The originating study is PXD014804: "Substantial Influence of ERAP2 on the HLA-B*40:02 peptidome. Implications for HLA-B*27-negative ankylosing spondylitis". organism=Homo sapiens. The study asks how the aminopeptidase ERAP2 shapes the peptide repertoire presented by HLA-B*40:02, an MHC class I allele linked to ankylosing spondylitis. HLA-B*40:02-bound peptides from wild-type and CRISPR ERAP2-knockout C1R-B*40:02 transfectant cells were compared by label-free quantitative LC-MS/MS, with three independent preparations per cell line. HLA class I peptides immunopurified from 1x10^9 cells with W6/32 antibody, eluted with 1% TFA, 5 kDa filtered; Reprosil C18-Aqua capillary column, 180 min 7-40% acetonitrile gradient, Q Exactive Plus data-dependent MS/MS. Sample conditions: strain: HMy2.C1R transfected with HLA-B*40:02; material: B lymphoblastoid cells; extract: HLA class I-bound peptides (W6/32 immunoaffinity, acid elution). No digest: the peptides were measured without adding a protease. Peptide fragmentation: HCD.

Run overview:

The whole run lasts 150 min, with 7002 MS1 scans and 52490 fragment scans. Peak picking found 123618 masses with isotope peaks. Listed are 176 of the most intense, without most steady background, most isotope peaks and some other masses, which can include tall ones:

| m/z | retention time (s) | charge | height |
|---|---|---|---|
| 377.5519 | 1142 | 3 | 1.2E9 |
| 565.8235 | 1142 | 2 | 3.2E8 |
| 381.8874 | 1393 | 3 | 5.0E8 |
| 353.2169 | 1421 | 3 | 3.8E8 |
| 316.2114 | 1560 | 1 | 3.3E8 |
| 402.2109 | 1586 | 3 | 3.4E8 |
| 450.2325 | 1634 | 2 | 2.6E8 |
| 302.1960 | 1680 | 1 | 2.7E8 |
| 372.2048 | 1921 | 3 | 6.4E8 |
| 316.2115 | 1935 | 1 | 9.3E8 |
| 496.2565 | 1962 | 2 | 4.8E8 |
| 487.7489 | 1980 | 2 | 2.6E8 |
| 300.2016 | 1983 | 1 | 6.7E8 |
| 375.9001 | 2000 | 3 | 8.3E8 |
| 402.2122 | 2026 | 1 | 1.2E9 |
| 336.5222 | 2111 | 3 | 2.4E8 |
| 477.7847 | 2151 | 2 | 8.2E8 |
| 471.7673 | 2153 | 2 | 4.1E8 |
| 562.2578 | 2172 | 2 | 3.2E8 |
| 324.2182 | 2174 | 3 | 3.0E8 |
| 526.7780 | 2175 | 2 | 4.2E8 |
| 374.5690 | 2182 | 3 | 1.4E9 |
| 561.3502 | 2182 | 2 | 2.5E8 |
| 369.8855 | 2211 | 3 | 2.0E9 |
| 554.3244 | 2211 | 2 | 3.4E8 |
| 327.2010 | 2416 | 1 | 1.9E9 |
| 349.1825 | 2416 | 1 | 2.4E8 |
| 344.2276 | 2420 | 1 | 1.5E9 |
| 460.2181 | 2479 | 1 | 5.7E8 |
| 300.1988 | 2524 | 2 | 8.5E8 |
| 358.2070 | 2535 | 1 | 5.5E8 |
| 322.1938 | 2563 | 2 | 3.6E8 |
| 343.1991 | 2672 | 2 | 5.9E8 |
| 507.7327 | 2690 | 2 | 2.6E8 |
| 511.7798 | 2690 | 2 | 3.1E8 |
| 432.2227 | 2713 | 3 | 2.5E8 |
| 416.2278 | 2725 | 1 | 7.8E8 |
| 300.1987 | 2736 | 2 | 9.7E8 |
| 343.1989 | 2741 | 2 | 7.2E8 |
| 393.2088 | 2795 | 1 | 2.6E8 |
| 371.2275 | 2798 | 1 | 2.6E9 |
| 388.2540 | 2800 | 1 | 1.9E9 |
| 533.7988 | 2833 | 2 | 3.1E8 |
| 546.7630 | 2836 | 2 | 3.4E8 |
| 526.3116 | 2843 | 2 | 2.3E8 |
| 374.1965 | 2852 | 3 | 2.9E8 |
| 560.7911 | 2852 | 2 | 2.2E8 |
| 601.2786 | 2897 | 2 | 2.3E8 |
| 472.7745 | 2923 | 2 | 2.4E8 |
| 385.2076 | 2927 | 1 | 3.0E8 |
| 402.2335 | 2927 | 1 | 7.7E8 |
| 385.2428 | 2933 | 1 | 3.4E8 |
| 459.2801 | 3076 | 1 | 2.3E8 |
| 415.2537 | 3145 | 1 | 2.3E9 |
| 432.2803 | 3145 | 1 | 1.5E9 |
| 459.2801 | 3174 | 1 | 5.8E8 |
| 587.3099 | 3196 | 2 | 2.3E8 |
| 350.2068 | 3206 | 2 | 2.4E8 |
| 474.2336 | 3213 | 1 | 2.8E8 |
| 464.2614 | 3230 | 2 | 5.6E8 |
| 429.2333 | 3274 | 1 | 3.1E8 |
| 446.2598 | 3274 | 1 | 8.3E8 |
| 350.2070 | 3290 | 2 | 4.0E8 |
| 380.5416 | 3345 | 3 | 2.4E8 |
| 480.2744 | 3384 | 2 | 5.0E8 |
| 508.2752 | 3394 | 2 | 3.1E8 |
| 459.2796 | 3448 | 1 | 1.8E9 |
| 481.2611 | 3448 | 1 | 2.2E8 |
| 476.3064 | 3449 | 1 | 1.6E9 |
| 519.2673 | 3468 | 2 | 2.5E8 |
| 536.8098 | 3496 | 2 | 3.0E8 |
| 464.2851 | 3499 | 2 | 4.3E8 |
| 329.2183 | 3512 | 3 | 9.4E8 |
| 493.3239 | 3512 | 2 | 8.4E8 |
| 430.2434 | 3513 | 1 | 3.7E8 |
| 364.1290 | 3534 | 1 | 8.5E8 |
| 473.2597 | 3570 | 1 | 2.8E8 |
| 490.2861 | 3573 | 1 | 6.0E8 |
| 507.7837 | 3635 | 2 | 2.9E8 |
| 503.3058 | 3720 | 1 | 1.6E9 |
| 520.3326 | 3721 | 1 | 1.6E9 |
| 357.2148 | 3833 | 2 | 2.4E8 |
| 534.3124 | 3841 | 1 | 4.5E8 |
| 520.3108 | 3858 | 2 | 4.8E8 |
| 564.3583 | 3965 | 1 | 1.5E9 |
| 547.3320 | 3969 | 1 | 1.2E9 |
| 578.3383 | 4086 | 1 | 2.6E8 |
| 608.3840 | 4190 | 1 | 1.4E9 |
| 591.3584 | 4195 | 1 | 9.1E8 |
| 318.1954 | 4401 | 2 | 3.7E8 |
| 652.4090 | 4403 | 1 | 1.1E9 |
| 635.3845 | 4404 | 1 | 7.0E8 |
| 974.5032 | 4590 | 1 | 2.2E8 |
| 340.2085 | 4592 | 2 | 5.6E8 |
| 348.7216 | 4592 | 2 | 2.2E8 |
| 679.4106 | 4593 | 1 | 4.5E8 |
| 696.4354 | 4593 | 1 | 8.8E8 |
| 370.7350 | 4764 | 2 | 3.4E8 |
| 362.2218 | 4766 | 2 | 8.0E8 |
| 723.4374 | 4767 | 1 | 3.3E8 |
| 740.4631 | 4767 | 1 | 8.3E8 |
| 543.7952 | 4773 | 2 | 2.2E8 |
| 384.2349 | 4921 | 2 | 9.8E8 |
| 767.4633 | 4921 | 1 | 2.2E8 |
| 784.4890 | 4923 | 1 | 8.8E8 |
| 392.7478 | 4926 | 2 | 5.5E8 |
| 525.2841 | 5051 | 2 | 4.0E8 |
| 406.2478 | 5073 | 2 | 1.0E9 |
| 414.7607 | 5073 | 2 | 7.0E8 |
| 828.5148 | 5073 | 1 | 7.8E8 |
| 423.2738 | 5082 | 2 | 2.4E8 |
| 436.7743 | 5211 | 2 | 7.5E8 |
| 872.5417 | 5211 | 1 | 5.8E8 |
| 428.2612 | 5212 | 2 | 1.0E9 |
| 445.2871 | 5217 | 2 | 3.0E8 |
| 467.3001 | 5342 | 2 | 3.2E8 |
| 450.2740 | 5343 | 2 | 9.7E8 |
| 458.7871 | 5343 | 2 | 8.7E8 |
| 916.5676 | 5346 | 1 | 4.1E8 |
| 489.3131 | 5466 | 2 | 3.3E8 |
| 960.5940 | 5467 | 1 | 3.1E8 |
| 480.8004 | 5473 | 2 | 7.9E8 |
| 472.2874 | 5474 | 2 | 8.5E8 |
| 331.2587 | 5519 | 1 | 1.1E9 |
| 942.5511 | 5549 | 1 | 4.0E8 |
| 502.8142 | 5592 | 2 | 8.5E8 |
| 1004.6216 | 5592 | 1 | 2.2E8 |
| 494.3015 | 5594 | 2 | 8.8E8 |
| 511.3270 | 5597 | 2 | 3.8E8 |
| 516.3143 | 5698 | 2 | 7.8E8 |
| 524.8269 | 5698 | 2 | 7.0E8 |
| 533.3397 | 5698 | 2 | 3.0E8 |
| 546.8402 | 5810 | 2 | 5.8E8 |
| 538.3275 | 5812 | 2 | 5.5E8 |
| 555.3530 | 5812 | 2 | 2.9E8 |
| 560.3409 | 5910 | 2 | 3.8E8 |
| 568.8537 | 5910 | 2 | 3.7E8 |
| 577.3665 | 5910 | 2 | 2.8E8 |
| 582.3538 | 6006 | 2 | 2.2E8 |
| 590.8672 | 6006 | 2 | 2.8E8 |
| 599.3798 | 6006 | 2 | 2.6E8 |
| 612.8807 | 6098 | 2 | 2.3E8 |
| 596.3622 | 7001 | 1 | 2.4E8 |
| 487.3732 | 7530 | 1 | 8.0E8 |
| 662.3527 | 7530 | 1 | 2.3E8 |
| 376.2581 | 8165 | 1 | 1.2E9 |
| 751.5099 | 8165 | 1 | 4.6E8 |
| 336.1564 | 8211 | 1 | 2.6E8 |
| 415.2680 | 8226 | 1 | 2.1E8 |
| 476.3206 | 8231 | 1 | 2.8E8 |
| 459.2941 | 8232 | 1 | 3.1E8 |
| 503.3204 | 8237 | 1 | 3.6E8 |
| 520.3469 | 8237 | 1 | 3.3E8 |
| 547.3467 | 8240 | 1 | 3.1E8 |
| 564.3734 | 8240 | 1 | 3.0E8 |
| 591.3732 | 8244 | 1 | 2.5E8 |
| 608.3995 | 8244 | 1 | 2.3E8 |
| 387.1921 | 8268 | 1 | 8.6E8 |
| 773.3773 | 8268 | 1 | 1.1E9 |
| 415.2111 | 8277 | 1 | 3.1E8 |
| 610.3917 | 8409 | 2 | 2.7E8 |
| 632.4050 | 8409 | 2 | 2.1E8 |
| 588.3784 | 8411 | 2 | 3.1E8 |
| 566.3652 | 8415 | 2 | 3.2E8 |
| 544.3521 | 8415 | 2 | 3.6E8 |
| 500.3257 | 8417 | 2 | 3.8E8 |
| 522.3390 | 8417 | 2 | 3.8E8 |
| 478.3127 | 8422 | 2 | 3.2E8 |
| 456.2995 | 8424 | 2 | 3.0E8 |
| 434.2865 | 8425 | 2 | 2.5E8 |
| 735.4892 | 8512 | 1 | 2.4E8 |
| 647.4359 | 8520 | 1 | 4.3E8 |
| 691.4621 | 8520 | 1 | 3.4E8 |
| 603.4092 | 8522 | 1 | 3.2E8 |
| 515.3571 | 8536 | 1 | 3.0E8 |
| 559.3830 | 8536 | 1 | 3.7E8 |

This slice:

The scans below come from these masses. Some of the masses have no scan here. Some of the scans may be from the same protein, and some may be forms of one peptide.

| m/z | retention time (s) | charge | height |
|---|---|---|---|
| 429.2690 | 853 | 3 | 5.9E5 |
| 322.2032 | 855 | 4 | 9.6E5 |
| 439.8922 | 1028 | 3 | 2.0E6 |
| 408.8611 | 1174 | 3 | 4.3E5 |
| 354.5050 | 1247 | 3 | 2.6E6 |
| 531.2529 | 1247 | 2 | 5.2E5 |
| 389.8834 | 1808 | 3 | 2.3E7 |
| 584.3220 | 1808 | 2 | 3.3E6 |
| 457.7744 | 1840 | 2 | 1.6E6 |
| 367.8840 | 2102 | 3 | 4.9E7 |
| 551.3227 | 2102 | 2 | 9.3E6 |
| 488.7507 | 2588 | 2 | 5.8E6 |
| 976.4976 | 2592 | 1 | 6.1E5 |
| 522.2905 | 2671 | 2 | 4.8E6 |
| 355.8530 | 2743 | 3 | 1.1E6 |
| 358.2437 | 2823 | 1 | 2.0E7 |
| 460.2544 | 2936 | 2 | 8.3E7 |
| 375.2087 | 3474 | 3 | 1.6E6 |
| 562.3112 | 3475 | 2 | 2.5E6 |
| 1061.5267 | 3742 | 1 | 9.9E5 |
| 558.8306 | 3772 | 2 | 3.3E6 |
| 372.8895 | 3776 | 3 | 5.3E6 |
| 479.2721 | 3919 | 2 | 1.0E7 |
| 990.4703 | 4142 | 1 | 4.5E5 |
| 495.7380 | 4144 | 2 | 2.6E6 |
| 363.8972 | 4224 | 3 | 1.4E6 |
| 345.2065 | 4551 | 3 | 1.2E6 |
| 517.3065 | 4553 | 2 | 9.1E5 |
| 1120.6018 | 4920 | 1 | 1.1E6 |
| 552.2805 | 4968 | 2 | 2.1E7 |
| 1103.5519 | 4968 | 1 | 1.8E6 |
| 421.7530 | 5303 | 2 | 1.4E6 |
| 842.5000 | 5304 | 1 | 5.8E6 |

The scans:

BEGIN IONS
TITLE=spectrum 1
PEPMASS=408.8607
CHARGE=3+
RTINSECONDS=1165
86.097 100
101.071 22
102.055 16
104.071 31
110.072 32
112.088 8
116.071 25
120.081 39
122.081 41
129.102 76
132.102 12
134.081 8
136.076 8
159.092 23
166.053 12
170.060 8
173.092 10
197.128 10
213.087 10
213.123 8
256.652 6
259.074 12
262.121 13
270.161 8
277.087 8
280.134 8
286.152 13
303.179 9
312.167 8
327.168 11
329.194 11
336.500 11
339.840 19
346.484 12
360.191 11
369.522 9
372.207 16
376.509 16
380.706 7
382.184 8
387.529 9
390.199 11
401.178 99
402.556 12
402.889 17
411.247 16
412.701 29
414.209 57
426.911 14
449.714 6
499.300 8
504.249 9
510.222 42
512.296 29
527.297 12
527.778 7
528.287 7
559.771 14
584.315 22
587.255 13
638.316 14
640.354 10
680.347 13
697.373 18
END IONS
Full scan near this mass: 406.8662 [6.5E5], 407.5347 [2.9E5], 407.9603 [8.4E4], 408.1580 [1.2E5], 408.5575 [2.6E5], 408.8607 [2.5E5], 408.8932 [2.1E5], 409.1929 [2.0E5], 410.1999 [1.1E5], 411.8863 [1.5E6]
Peaks accounted for:
166.053	y1 +M[+15.9949]
510.222	y4 +SKE
638.316	y5 +K
412.701	y6^2 +W
286.152	b2 +RE
401.178	b3 +D
587.255	b4 +W
277.087	y2-H2O
387.529	precursor-CH4SO^3
102.055	E immonium
112.088	R-NH3 immonium
159.092	W immonium
Top candidate: REDWKSKEM[+15.9949]
Est. probability: 99%
From: DNA topoisomerase 1 (TOP1, P11387)

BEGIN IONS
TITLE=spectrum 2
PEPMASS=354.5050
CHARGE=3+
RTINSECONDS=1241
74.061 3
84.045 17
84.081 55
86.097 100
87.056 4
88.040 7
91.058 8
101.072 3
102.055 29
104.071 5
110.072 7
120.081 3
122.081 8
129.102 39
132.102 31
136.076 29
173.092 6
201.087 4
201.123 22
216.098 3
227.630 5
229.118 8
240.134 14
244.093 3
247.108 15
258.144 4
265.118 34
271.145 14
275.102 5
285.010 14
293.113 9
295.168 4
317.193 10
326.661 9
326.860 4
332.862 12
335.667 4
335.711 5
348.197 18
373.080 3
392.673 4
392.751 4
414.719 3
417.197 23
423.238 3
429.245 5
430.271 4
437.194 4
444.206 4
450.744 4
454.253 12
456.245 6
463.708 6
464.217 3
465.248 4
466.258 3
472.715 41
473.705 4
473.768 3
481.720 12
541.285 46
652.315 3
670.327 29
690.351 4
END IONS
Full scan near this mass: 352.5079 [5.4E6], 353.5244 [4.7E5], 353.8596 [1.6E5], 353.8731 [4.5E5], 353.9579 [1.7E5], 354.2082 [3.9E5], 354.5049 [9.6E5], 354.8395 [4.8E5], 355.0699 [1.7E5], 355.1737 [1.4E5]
Peaks accounted for:
317.193	y3 +RAA
454.253	y4 +H
227.630	y4^2
541.285	y5 +S
271.145	y5^2
670.327	y6 +E
335.667	y6^2
417.197	y7^2 +Y
481.720	y8^2 +E
229.118	b2 +VE
652.315	y6-H2O
326.661	y6-H2O^2
472.715	y8-H2O^2
201.123	a2
84.045	E-H2O immonium
102.055	E immonium
110.072	H immonium
136.076	Y immonium
Top candidate: VEYESHRAA
Est. probability: 99%
From: RNA-binding protein 47 (RBM47, A0AV96) (or a close relative)

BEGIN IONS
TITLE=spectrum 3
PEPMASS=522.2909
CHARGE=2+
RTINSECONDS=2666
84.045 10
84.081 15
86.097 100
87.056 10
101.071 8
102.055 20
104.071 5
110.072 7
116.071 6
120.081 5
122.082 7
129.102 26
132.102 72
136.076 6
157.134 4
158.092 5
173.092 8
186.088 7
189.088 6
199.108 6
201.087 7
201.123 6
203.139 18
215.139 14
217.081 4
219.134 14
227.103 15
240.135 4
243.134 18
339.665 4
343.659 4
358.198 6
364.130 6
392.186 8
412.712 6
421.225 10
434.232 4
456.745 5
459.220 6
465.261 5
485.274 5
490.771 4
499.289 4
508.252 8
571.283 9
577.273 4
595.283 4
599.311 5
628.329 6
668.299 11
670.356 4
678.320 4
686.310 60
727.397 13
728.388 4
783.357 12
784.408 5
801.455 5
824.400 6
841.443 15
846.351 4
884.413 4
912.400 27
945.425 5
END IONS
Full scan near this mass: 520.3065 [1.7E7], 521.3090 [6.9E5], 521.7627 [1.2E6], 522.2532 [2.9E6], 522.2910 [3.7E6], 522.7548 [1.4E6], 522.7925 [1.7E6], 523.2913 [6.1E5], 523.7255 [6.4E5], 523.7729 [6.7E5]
Peaks accounted for:
132.102	y1 +L
203.139	y2 +A
801.455	y8
243.134	b2 +LE
499.289	b5 +KGA
628.329	b6 +E
727.397	b7 +V
841.443	b8 +N
421.225	b8^2
456.745	b9^2 +A
599.311	y6-NH3
412.712	b8-NH3^2
215.139	a2
158.092	int NA-CO
173.092	int AE-CO
186.088	int NA
201.087	int AE
84.045	E-H2O immonium
84.081	K-NH3 immonium
86.097	L/I immonium
87.056	N immonium
102.055	E immonium
Top candidate: LEKGAEVNAL
Est. probability: 99%
From: Ankyrin repeat and SOCS box protein 8 (ASB8, Q9H765)

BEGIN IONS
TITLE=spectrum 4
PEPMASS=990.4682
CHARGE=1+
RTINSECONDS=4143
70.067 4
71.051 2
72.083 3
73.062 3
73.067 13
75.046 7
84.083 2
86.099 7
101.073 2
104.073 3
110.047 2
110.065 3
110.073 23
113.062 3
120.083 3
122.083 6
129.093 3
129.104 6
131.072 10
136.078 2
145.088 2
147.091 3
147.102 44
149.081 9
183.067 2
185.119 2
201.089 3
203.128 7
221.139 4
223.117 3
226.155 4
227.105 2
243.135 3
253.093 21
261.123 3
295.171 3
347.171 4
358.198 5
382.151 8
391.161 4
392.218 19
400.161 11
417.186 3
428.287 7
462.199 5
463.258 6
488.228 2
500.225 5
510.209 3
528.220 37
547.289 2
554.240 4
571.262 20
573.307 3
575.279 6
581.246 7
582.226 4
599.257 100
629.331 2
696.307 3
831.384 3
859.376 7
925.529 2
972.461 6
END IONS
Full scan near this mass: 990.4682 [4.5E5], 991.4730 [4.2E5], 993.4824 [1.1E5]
Peaks accounted for:
392.218	y3 +PYL
463.258	y4 +A
253.093	b2 +HD
400.161	b3 +F
528.220	b4 +Q
599.257	b5 +A
696.307	b6 +P
859.376	b7 +Y
510.209	b4-H2O
581.246	b5-H2O
582.226	b5-NH3
500.225	a4
571.262	a5
831.384	a7
972.461	precursor-H2O
261.123	int PY
347.171	int FQA
391.161	int DFQ
462.199	int DFQA
86.099	L/I immonium
110.073	H immonium
120.083	F immonium
136.078	Y immonium
Top candidate: HDFQAPYL
Est. probability: 99%
From: MICOS complex subunit MIC10 (MICOS10, Q5TGZ0)

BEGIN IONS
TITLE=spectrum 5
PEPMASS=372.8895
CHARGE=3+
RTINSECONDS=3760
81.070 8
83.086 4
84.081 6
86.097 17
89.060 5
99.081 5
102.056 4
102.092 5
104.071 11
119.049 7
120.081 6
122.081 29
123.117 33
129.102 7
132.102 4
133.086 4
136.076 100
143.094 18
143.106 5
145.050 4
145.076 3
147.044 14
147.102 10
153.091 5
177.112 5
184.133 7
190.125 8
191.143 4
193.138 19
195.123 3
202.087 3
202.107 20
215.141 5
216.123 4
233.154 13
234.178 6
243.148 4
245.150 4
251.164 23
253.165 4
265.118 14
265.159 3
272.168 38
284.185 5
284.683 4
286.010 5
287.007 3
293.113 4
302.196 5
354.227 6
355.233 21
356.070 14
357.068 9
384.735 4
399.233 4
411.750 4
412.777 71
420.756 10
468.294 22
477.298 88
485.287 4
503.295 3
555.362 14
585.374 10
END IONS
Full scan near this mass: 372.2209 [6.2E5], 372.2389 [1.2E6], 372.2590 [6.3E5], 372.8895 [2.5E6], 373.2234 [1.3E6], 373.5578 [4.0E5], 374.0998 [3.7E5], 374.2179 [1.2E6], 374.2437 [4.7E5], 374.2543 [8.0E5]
Peaks accounted for:
132.102	y1 +L
555.362	y5
412.777	y7^2 +IR
477.298	y8^2 +E
293.113	b2 +YE
468.294	y8-H2O^2
265.118	a2
399.233	int EIR
86.097	L/I immonium
102.056	E immonium
136.076	Y immonium
Top candidate: YEIRPGRLL
Est. probability: 99%
From: RNA-binding protein 47 (RBM47, A0AV96)

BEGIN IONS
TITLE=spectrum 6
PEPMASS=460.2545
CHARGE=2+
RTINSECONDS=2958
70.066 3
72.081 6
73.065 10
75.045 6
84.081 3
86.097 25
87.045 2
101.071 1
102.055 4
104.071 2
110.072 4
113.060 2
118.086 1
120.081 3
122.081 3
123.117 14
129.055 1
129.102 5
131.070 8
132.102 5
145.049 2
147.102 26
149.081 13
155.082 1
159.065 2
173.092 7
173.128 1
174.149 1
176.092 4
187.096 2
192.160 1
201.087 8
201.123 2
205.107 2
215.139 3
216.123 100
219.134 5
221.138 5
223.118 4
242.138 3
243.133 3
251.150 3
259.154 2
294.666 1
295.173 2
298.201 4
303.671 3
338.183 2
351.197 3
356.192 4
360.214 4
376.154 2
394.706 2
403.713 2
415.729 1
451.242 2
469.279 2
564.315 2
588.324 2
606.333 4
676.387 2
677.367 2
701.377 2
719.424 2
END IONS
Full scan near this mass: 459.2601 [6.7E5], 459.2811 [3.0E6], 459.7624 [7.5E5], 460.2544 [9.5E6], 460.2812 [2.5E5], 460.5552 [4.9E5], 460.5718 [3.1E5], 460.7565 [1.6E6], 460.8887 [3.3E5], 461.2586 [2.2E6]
Peaks accounted for:
132.102	y1 +L
219.134	y2 +S
356.192	y3 +H
469.279	y4 +L
606.333	y5 +H
303.671	y5^2
719.424	y6 +I
360.214	y6^2
201.087	b2 +AE
564.315	b5 +IHL
701.377	b6 +H
394.706	b7^2 +S
201.123	y2-H2O
338.183	y3-H2O
588.324	y5-H2O
294.666	y5-H2O^2
415.729	y7-H2O^2
173.092	a2
451.242	precursor-H2O^2
86.097	L/I immonium
102.055	E immonium
110.072	H immonium
Top candidate: AEIHLHSL
Est. probability: 99%
From: Serine/threonine-protein kinase pim-1 (PIM1, P11309)

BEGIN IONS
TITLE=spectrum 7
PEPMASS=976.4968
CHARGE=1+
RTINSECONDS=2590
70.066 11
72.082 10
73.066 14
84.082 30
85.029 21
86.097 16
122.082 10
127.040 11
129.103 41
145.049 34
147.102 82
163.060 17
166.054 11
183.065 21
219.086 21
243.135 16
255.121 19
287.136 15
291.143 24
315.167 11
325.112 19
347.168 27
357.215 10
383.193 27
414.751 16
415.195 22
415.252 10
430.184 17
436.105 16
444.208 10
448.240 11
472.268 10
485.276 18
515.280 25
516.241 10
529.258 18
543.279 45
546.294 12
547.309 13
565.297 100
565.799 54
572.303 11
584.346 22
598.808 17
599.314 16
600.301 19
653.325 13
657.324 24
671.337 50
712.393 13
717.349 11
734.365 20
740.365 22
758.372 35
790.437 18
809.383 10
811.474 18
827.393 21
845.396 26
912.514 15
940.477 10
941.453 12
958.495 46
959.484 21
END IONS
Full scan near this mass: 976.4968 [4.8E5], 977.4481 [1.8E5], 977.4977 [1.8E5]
Peaks accounted for:
547.309	y6
790.437	y8 +KD
315.167	b3 +GEK
543.279	b5 +DL
600.301	b6 +G
671.337	b7 +A
758.372	b8 +S
845.396	b9 +S
653.325	b7-H2O
740.365	b8-H2O
827.393	b9-H2O
515.280	a5
572.303	a6
958.495	precursor-H2O
357.215	int KDL
84.082	K-NH3 immonium
86.097	L/I immonium
Top candidate: GEKDLGASSL
Est. probability: 99%
From: Histone-lysine N-methyltransferase EHMT1 (EHMT1, Q9H9B1)

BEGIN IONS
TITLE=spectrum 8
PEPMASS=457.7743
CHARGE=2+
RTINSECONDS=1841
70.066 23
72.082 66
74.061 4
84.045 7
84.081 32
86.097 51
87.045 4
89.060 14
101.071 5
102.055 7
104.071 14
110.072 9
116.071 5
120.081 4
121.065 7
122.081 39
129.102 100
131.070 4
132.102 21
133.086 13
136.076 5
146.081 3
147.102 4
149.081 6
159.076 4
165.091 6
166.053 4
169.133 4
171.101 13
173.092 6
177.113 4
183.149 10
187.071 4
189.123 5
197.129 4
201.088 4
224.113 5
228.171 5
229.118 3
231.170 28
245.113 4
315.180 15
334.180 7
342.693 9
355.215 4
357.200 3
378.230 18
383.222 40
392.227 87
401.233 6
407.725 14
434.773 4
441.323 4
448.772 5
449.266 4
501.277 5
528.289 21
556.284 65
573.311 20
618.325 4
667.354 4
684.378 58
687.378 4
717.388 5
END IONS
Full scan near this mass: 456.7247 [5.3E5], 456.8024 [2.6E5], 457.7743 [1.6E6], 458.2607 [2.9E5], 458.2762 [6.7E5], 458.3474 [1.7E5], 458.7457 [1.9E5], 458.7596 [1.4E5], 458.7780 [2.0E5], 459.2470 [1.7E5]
Peaks accounted for:
132.102	y1 +L
231.170	y2 +V
556.284	b5
684.378	b6 +K
342.693	b6^2
392.227	b7^2 +V
667.354	b6-NH3
334.180	b6-NH3^2
383.222	b7-H2O^2
315.180	a3
528.289	a5
448.772	precursor-H2O^2
449.266	precursor-NH3^2
159.076	int EG-CO
187.071	int EG
228.171	int VK
72.082	V immonium
84.045	E-H2O immonium
84.081	K-NH3 immonium
86.097	L/I immonium
102.055	E immonium
Top candidate: REGNVKVL
Est. probability: 70%
Also possible: none of these (30%)
From: Ankyrin repeat and SOCS box protein 3 (ASB3, Q9Y575), if the peptide is right

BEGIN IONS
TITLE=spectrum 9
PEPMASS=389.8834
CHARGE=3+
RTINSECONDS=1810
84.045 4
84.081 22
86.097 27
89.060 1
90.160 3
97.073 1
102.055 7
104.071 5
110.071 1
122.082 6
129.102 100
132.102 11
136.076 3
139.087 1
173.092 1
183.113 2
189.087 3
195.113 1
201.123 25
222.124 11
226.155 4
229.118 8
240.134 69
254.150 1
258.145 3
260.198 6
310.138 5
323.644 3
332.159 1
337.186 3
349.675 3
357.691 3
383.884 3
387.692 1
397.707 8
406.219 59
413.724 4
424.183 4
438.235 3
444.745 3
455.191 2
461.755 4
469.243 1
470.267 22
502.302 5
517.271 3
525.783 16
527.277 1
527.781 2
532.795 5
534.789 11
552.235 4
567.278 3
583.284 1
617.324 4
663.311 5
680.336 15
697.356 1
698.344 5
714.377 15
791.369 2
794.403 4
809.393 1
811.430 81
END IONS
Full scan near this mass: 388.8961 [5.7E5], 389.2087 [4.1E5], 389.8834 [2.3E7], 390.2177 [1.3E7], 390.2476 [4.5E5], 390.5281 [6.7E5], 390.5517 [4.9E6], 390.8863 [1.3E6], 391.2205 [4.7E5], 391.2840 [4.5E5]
Peaks accounted for:
132.102	y1 +L
260.198	y2 +K
502.302	y4 +NQ
617.324	y5 +D
714.377	y6 +P
357.691	y6^2
811.430	y7 +P
406.219	y7^2
470.267	y8^2 +K
534.789	y9^2 +E
229.118	b2 +VE
697.356	y6-NH3
794.403	y7-NH3
397.707	y7-NH3^2
461.755	y8-NH3^2
525.783	y9-H2O^2
201.123	a2
383.884	precursor-H2O^3
195.113	int PP
226.155	int KP
240.134	int EK-H2O
258.145	int EK
310.138	int PPD
424.183	int PPDN
438.235	int KPPD
455.191	int PDNQ
583.284	int PDNQK
680.336	int PPDNQK
84.045	E-H2O immonium
84.081	K-NH3 immonium
86.097	L/I immonium
102.055	E immonium
Top candidate: VEKPPDNQKL
Est. probability: 99%
From: THO complex subunit 2 (THOC2, Q8NI27)

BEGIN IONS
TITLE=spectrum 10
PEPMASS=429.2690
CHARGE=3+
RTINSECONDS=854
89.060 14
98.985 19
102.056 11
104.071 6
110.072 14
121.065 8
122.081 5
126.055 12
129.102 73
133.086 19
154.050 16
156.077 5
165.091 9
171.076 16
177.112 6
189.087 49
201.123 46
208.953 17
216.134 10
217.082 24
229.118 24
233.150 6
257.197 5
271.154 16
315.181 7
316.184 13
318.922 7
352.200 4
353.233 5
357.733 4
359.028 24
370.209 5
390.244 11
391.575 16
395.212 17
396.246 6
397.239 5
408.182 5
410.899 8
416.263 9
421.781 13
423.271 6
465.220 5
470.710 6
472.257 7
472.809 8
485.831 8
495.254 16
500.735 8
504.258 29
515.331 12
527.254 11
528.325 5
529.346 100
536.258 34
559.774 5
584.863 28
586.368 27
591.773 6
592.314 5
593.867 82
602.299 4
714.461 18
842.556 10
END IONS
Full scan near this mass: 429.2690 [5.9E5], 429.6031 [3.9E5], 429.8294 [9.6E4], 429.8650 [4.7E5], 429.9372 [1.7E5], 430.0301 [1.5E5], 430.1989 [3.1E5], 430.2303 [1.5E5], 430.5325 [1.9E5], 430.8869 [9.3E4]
Peaks accounted for:
416.263	y3 +QRL
515.331	y4 +V
586.368	y5 +A
714.461	y6 +K
357.733	y6^2
842.556	y7 +K
421.781	y7^2
485.831	y8^2 +K
529.346	y9^2 +S
353.233	y9^3
593.867	y10^2 +E
396.246	y10^3
229.118	b2 +VE
584.863	y10-H2O^2
201.123	a2
423.271	precursor-H2O^3
102.056	E immonium
Top candidate: VESKKKAVQRL
Est. probability: 99%
From: DNA topoisomerase 1 (TOP1, P11387)

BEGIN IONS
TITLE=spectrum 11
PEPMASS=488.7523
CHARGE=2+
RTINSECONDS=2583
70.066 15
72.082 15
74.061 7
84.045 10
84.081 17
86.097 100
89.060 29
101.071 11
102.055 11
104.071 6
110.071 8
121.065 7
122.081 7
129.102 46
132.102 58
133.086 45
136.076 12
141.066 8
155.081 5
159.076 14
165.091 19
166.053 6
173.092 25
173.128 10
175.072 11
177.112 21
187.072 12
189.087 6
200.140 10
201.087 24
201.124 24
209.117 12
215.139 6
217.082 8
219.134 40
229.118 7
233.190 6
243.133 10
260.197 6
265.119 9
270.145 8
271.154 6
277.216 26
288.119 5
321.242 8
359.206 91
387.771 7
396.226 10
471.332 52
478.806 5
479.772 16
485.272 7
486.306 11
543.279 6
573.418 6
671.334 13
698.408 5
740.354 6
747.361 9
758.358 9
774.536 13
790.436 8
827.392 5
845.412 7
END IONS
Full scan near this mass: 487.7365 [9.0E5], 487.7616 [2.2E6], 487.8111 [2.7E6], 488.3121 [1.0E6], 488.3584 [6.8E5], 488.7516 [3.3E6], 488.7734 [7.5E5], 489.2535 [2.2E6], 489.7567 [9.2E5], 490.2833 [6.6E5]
Peaks accounted for:
132.102	y1 +L
219.134	y2 +S
543.279	b5
671.334	b6 +Q
758.358	b7 +S
845.412	b8 +S
201.124	y2-H2O
740.354	b7-H2O
827.392	b8-H2O
72.082	V immonium
84.045	E-H2O immonium
84.081	K-NH3 immonium
86.097	L/I immonium
101.071	Q immonium
102.055	E immonium
Top candidate: KEVDAQSSL
Est. probability: 60%
Also possible: GEKDLGASSL (15%); none of these (25%)

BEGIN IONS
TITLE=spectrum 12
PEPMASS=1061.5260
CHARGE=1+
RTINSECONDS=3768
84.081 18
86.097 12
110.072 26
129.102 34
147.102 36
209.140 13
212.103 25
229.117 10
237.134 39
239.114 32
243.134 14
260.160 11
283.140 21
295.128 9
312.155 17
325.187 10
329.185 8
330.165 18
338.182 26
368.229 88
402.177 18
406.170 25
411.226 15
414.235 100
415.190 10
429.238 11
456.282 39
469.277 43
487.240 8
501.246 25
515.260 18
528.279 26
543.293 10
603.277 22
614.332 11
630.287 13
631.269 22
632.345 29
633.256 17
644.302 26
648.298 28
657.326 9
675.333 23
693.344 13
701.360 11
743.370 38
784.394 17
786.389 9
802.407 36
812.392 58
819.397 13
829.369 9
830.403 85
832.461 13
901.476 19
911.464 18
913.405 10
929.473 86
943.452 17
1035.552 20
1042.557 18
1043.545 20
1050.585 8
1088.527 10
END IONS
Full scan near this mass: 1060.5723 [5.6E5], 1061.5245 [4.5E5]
Peaks accounted for:
414.235	y4
528.279	y5 +N
819.397	y8 +YGA
243.134	b2 +LE
648.298	b6
630.287	b6-H2O
631.269	b6-NH3
913.405	b9-NH3
86.097	L/I immonium
Top candidate: LEYGANPNAL
Est. probability: 90%
From: Ankyrin repeat and SOCS box protein 8 (ASB8, Q9H765)

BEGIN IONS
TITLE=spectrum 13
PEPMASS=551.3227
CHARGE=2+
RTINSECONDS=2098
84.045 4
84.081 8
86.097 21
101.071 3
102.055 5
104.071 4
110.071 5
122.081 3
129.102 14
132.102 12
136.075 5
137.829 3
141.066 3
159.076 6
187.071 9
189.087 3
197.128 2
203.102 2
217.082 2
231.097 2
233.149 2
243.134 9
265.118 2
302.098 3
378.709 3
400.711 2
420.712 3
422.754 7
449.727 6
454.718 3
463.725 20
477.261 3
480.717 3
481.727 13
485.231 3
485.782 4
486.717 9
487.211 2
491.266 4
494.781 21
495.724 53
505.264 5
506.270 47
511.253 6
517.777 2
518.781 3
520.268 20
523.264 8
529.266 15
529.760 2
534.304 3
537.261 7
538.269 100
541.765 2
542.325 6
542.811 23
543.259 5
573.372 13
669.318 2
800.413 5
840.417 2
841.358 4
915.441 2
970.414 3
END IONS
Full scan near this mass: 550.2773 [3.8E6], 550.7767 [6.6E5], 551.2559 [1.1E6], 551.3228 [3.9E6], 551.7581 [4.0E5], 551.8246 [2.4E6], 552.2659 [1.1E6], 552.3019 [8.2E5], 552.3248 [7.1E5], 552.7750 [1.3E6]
Peaks accounted for:
132.102	y1 +L
573.372	y5
422.754	y7^2 +RD
378.709	b6^2
477.261	b8-NH3^2
542.811	precursor-NH3^2
84.045	E-H2O immonium
84.081	K-NH3 immonium
86.097	L/I immonium
102.055	E immonium
Top candidate: KERDARTLL
Est. probability: 95%
From: Nucleolin (NCL, P19338)

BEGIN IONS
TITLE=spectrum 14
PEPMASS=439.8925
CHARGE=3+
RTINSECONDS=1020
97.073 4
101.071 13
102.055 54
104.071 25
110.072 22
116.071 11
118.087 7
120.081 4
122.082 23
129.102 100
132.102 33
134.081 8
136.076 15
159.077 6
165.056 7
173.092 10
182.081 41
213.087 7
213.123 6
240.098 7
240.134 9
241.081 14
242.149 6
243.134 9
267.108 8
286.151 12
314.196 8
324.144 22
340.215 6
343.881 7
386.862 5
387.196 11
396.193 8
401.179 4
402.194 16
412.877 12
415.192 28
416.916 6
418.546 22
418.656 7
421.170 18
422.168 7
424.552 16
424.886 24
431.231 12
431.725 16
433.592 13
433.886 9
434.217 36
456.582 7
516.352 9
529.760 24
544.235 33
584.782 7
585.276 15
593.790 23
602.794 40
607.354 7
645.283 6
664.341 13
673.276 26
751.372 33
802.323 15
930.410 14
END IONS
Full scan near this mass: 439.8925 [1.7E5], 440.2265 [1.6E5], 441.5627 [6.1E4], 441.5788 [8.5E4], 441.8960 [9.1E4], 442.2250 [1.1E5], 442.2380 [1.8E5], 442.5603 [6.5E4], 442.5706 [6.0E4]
Peaks accounted for:
132.102	y1 +L
516.352	y4 +KKQ
286.151	b2 +RE
415.192	b3 +E
544.235	b4 +E
673.276	b5 +E
802.323	b6 +E
930.410	b7 +K
529.760	b8^2 +K
593.790	b9^2 +Q
242.149	y2-H2O
243.134	y2-NH3
314.196	y5-H2O^2
584.782	b9-H2O^2
585.276	b9-NH3^2
387.196	a3
645.283	a5
433.886	precursor-H2O^3
434.217	precursor-NH3^3
101.071	Q immonium
102.055	E immonium
Top candidate: REEEEEKKQL
Est. probability: 99%
From: Small ribosomal subunit protein mS25 (MRPS25, P82663)

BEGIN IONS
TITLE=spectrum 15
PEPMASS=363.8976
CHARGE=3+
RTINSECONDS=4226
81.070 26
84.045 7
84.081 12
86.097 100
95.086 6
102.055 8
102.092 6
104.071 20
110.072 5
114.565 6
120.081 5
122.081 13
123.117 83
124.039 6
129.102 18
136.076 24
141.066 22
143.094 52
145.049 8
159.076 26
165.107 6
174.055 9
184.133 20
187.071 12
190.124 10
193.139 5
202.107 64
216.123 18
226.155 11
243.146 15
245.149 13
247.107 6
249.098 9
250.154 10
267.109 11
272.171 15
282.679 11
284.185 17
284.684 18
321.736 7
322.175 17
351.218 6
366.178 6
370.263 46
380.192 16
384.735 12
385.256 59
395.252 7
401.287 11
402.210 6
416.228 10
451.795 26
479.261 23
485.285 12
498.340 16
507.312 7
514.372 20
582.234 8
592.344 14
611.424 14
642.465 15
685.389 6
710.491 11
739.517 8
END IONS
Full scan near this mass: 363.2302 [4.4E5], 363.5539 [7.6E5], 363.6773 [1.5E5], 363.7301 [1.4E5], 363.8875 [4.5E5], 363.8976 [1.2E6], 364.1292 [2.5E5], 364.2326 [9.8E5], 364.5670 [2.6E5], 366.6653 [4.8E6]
Peaks accounted for:
385.256	y3 +PRI
498.340	y4 +I
611.424	y5 +I
710.491	y6 +V
380.192	b3 +IEH
479.261	b4 +V
592.344	b5 +I
366.178	int EHV
84.045	E-H2O immonium
86.097	L/I immonium
102.055	E immonium
110.072	H immonium
Top candidate: IEHVIIPRI
Est. probability: 99%
From: V-type proton ATPase subunit D (ATP6V1D, Q9Y5K8)
Probable second peptide in the scan: GEYPKLLRL (3+), giving b2 187.071, y3 401.287, y4 514.372, y5 642.465, y6 739.517

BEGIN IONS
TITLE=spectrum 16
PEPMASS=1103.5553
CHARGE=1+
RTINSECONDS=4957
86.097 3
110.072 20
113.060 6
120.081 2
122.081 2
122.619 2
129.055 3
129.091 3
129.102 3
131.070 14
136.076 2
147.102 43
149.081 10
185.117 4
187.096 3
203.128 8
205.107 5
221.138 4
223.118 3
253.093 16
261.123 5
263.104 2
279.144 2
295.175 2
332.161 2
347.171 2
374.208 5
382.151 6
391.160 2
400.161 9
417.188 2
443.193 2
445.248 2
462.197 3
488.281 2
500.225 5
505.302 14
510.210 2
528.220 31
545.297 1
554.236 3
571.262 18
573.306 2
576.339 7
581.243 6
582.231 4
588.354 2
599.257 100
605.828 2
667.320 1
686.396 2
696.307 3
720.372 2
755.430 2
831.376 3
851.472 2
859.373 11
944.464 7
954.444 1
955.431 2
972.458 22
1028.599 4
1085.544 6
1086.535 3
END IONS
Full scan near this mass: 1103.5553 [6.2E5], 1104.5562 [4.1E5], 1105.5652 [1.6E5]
Against scan 4, the neutral mass is about 113.09 Da heavier. Recurring here: that scan's b2, b3, b4, b5, b6 and b7. Shifted by that mass: scan 4's y3 to 505.302 (y4 here), y4 to 576.339 (y5 here).
Peaks accounted for:
505.302	y4
576.339	y5 +A
851.472	y7 +FQ
253.093	b2 +HD
400.161	b3 +F
528.220	b4 +Q
599.257	b5 +A
696.307	b6 +P
859.373	b7 +Y
972.458	b8 +L
510.210	b4-H2O
581.243	b5-H2O
582.231	b5-NH3
954.444	b8-H2O
955.431	b8-NH3
500.225	a4
571.262	a5
831.376	a7
944.464	a8
1085.544	precursor-H2O
1086.535	precursor-NH3
261.123	int PY
263.104	int DF
332.161	int APY
347.171	int FQA
374.208	int PYL
391.160	int DFQ
445.248	int APYL
462.197	int DFQA
86.097	L/I immonium
110.072	H immonium
120.081	F immonium
136.076	Y immonium
Top candidate: HDFQAPYLL
Est. probability: 99%
From: MICOS complex subunit MIC10 (MICOS10, Q5TGZ0)

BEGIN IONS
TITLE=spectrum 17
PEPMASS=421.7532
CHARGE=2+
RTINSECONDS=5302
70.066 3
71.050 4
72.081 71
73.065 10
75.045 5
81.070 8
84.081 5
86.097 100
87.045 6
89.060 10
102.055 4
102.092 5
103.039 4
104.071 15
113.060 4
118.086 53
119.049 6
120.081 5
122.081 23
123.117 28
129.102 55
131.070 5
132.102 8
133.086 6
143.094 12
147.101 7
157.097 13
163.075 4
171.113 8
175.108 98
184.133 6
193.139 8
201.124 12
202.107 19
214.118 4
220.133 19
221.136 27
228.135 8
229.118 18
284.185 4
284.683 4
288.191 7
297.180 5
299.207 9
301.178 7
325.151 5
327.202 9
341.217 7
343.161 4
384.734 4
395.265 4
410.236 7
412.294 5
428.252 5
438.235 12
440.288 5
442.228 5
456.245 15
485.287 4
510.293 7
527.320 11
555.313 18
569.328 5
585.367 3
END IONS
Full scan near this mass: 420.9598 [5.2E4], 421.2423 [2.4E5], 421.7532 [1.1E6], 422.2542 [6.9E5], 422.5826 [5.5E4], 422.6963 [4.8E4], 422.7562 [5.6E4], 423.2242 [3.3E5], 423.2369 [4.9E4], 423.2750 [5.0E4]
Peaks accounted for:
118.086	y1 +V
175.108	y2 +G
288.191	y3 +L
229.118	b2 +VE
442.228	b5 +VGG
555.313	b6 +L
157.097	y2-H2O
201.124	a2
527.320	a6
171.113	int GL
214.118	int VGG
228.135	int GGL
327.202	int VGGL
341.217	int GGLL
343.161	int EVGG
72.081	V immonium
86.097	L/I immonium
102.055	E immonium
Top candidate: VEVGGLLGV
Est. probability: 98%
From: Protein ILRUN (ILRUN, Q9H6K1)

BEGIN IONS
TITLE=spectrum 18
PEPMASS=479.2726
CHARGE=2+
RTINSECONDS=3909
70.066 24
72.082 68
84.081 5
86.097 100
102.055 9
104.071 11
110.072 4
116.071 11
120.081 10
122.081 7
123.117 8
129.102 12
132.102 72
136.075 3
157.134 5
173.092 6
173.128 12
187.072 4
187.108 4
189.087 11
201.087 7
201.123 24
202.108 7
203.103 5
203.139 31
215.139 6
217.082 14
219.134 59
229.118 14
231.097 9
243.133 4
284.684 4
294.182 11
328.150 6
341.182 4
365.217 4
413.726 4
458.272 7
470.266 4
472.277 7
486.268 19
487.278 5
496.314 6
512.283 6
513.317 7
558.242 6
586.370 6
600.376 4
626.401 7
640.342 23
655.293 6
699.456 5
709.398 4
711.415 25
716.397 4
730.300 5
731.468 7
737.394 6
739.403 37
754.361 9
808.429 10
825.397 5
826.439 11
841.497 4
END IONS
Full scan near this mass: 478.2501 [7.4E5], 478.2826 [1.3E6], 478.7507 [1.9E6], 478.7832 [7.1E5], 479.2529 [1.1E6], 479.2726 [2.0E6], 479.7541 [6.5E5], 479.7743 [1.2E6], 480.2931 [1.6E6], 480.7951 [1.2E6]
Peaks accounted for:
132.102	y1 +L
219.134	y2 +S
472.277	y5 +PGV
486.268	b4
640.342	b6 +PG
739.403	b7 +V
826.439	b8 +S
413.726	b8^2
201.123	y2-H2O
808.429	b8-H2O
458.272	a4
711.415	a7
470.266	precursor-H2O^2
187.108	int VS
189.087	int ES-CO
217.082	int ES
341.182	int PGVS
70.066	P immonium
72.082	V immonium
86.097	L/I immonium
102.055	E immonium
Top candidate: RESIPGVSL
Est. probability: 75%
Also possible: none of these (25%)
From: Mitochondrial tRNA methylthiotransferase CDK5RAP1 (CDK5RAP1, Q96SZ6), if the peptide is right

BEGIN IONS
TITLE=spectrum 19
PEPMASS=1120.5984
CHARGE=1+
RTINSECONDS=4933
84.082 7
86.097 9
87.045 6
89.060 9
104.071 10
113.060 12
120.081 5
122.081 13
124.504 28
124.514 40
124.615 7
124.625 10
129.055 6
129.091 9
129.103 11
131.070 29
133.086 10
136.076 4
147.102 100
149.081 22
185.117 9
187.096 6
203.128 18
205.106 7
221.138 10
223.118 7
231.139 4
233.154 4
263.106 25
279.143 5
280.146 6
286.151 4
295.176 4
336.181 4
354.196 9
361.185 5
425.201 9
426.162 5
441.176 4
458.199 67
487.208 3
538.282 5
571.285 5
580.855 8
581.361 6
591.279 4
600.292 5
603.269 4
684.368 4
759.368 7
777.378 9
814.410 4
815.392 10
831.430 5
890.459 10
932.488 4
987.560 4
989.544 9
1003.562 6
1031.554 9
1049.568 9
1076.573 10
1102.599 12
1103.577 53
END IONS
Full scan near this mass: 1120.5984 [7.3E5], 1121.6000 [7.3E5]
Peaks accounted for:
286.151	b2 +RE
458.199	b4 +GD
571.285	b5 +L
684.368	b6 +L
831.430	b7 +F
932.488	b8 +T
1031.554	b9 +V
814.410	b7-NH3
1003.562	a9
1102.599	precursor-H2O
1103.577	precursor-NH3
86.097	L/I immonium
120.081	F immonium
Top candidate: REGDLLFTVA
Est. probability: 99%
From: Eukaryotic translation initiation factor 3 subunit I (EIF3I, Q13347)

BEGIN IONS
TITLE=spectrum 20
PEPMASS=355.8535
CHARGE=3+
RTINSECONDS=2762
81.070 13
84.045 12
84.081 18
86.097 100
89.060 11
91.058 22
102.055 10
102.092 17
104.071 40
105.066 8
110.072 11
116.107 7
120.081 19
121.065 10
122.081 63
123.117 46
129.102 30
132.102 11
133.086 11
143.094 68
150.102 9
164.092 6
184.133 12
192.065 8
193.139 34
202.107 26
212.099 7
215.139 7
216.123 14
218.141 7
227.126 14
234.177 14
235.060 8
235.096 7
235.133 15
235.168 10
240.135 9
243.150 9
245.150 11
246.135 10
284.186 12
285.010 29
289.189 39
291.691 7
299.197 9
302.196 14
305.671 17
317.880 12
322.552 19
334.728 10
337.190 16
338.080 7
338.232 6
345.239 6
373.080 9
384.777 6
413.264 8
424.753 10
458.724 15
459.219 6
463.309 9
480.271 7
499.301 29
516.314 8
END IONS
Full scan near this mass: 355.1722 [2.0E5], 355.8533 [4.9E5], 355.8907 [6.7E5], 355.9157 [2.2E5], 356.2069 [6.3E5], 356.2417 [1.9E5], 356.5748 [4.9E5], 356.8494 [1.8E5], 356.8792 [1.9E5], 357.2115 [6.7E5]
Peaks accounted for: none
Top candidate: unassigned

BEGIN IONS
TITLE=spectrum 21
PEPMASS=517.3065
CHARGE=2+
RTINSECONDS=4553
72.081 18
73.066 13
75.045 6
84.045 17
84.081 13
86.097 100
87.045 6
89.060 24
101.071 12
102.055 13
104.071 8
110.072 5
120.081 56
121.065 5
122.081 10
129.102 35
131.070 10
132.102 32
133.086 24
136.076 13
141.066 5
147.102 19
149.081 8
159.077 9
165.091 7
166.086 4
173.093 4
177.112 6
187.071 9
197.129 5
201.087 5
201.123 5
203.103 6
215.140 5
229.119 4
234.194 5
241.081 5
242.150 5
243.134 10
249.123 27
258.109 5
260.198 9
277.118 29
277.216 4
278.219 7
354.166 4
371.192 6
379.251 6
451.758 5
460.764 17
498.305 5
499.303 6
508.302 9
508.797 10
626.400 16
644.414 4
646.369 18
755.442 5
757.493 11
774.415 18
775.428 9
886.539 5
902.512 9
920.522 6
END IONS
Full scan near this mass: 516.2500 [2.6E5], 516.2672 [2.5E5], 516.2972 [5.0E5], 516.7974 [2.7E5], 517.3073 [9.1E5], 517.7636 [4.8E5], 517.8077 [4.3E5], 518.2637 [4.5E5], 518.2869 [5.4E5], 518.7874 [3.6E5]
Peaks accounted for:
132.102	y1 +L
260.198	y2 +K
644.414	y5 +RID
757.493	y6 +I
379.251	y6^2
886.539	y7 +E
277.118	b2 +FE
774.415	b6
902.512	b7 +K
451.758	b7^2
626.400	y5-H2O
249.123	a2
508.302	precursor-H2O^2
508.797	precursor-NH3^2
201.123	int ID-CO
215.140	int EI-CO
229.119	int ID
243.134	int EI
498.305	int IRID
84.045	E-H2O immonium
84.081	K-NH3 immonium
86.097	L/I immonium
102.055	E immonium
120.081	F immonium
Top candidate: FEIRIDKL
Est. probability: 99%
From: Neuralized-like protein 4 (NEURL4, Q96JN8)

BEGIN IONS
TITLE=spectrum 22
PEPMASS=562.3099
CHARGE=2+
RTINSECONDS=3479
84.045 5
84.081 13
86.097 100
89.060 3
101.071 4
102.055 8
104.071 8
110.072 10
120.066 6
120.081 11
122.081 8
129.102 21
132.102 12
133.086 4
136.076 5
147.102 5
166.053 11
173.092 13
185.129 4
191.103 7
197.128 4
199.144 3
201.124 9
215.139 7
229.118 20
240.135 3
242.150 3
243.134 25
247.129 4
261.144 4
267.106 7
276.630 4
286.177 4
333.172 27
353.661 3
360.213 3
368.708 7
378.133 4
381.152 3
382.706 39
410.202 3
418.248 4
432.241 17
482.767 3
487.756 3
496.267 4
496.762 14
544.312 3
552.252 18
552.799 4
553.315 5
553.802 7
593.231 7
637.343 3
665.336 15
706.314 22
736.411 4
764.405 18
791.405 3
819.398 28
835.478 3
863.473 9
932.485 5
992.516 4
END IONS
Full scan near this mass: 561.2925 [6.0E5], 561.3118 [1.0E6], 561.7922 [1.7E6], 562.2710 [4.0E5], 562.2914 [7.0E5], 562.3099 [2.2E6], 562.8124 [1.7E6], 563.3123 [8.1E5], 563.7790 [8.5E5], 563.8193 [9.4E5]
Peaks accounted for:
132.102	y1 +L
261.144	y2 +E
360.213	y3 +V
552.252	b4
276.630	b4^2
665.336	b5 +I
333.172	b5^2
764.405	b6 +V
382.706	b6^2
863.473	b7 +V
432.241	b7^2
992.516	b8 +E
496.762	b8^2
243.134	y2-H2O
487.756	b8-H2O^2
637.343	a5
736.411	a6
835.478	a7
199.144	int VV
201.124	int VE-CO
229.118	int VE
267.106	int EH
84.045	E-H2O immonium
86.097	L/I immonium
102.055	E immonium
110.072	H immonium
Top candidate: REEHIVVEL
Est. probability: 98%
From: P protein (OCA2, Q04671)

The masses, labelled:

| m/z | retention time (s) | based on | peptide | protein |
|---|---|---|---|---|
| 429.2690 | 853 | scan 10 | VESKKKAVQRL | TOP1 |
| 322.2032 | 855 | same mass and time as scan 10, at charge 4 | VESKKKAVQRL | TOP1 |
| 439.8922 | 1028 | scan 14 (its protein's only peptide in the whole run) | REEEEEKKQL | MRPS25 (rests on one peptide) |
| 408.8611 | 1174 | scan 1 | REDWKSKEM[+15.9949] | TOP1 |
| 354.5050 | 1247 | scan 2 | VEYESHRAA | RBM47 (or a close relative) |
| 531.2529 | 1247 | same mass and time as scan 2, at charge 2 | VEYESHRAA | RBM47 (or a close relative) |
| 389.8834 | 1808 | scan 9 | VEKPPDNQKL | THOC2 |
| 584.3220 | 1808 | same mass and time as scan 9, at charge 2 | VEKPPDNQKL | THOC2 |
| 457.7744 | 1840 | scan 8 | REGNVKVL (uncertain) | ASB3, if the peptide is right |
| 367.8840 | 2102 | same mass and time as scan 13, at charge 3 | KERDARTLL | NCL |
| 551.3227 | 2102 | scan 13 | KERDARTLL | NCL |
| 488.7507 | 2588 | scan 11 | KEVDAQSSL (uncertain) | - |
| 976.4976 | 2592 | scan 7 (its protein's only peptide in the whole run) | GEKDLGASSL | EHMT1 (rests on one peptide) |
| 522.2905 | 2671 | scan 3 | LEKGAEVNAL | ASB8 |
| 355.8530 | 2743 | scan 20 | no label | - |
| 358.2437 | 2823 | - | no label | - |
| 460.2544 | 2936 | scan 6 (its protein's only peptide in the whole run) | AEIHLHSL | PIM1 (rests on one peptide) |
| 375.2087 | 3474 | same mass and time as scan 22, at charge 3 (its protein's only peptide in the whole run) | REEHIVVEL | OCA2 (rests on one peptide) |
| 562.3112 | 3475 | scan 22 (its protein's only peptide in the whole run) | REEHIVVEL | OCA2 (rests on one peptide) |
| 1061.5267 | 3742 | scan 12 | LEYGANPNAL | ASB8 |
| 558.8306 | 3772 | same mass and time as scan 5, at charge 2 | YEIRPGRLL | RBM47 |
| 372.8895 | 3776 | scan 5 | YEIRPGRLL | RBM47 |
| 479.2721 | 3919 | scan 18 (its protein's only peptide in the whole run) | RESIPGVSL (uncertain) | CDK5RAP1, if the peptide is right (rests on one peptide) |
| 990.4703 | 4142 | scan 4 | HDFQAPYL | MICOS10 |
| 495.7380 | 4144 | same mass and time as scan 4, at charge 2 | HDFQAPYL | MICOS10 |
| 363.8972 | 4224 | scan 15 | IEHVIIPRI | ATP6V1D |
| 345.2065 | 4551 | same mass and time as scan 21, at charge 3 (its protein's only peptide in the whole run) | FEIRIDKL | NEURL4 (rests on one peptide) |
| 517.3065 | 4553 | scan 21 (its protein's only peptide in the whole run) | FEIRIDKL | NEURL4 (rests on one peptide) |
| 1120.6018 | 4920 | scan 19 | REGDLLFTVA | EIF3I |
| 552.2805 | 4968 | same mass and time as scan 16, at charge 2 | HDFQAPYLL | MICOS10 |
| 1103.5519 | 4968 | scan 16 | HDFQAPYLL | MICOS10 |
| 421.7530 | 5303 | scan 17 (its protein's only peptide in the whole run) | VEVGGLLGV | ILRUN (rests on one peptide) |
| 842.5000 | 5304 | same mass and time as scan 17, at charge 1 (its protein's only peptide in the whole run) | VEVGGLLGV | ILRUN (rests on one peptide) |

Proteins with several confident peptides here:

- Scans 1 and 10: 2 peptides of DNA topoisomerase 1 (TOP1, P11387). These scans cover residues 462-470 and 684-694 of its 765 residues.
- Scans 2 and 5: 2 peptides of RNA-binding protein 47 (RBM47, A0AV96). These scans cover residues 134-142 and 199-207 of its 593 residues. 1 of the peptides could also come from a close relative.
- Scans 3 and 12: 2 peptides of Ankyrin repeat and SOCS box protein 8 (ASB8, Q9H765). These scans cover residues 73-82 and 105-114 of its 288 residues.
- Scans 4 and 16: 2 peptides of MICOS complex subunit MIC10 (MICOS10, Q5TGZ0). These scans cover residues 60-68 of its 78 residues.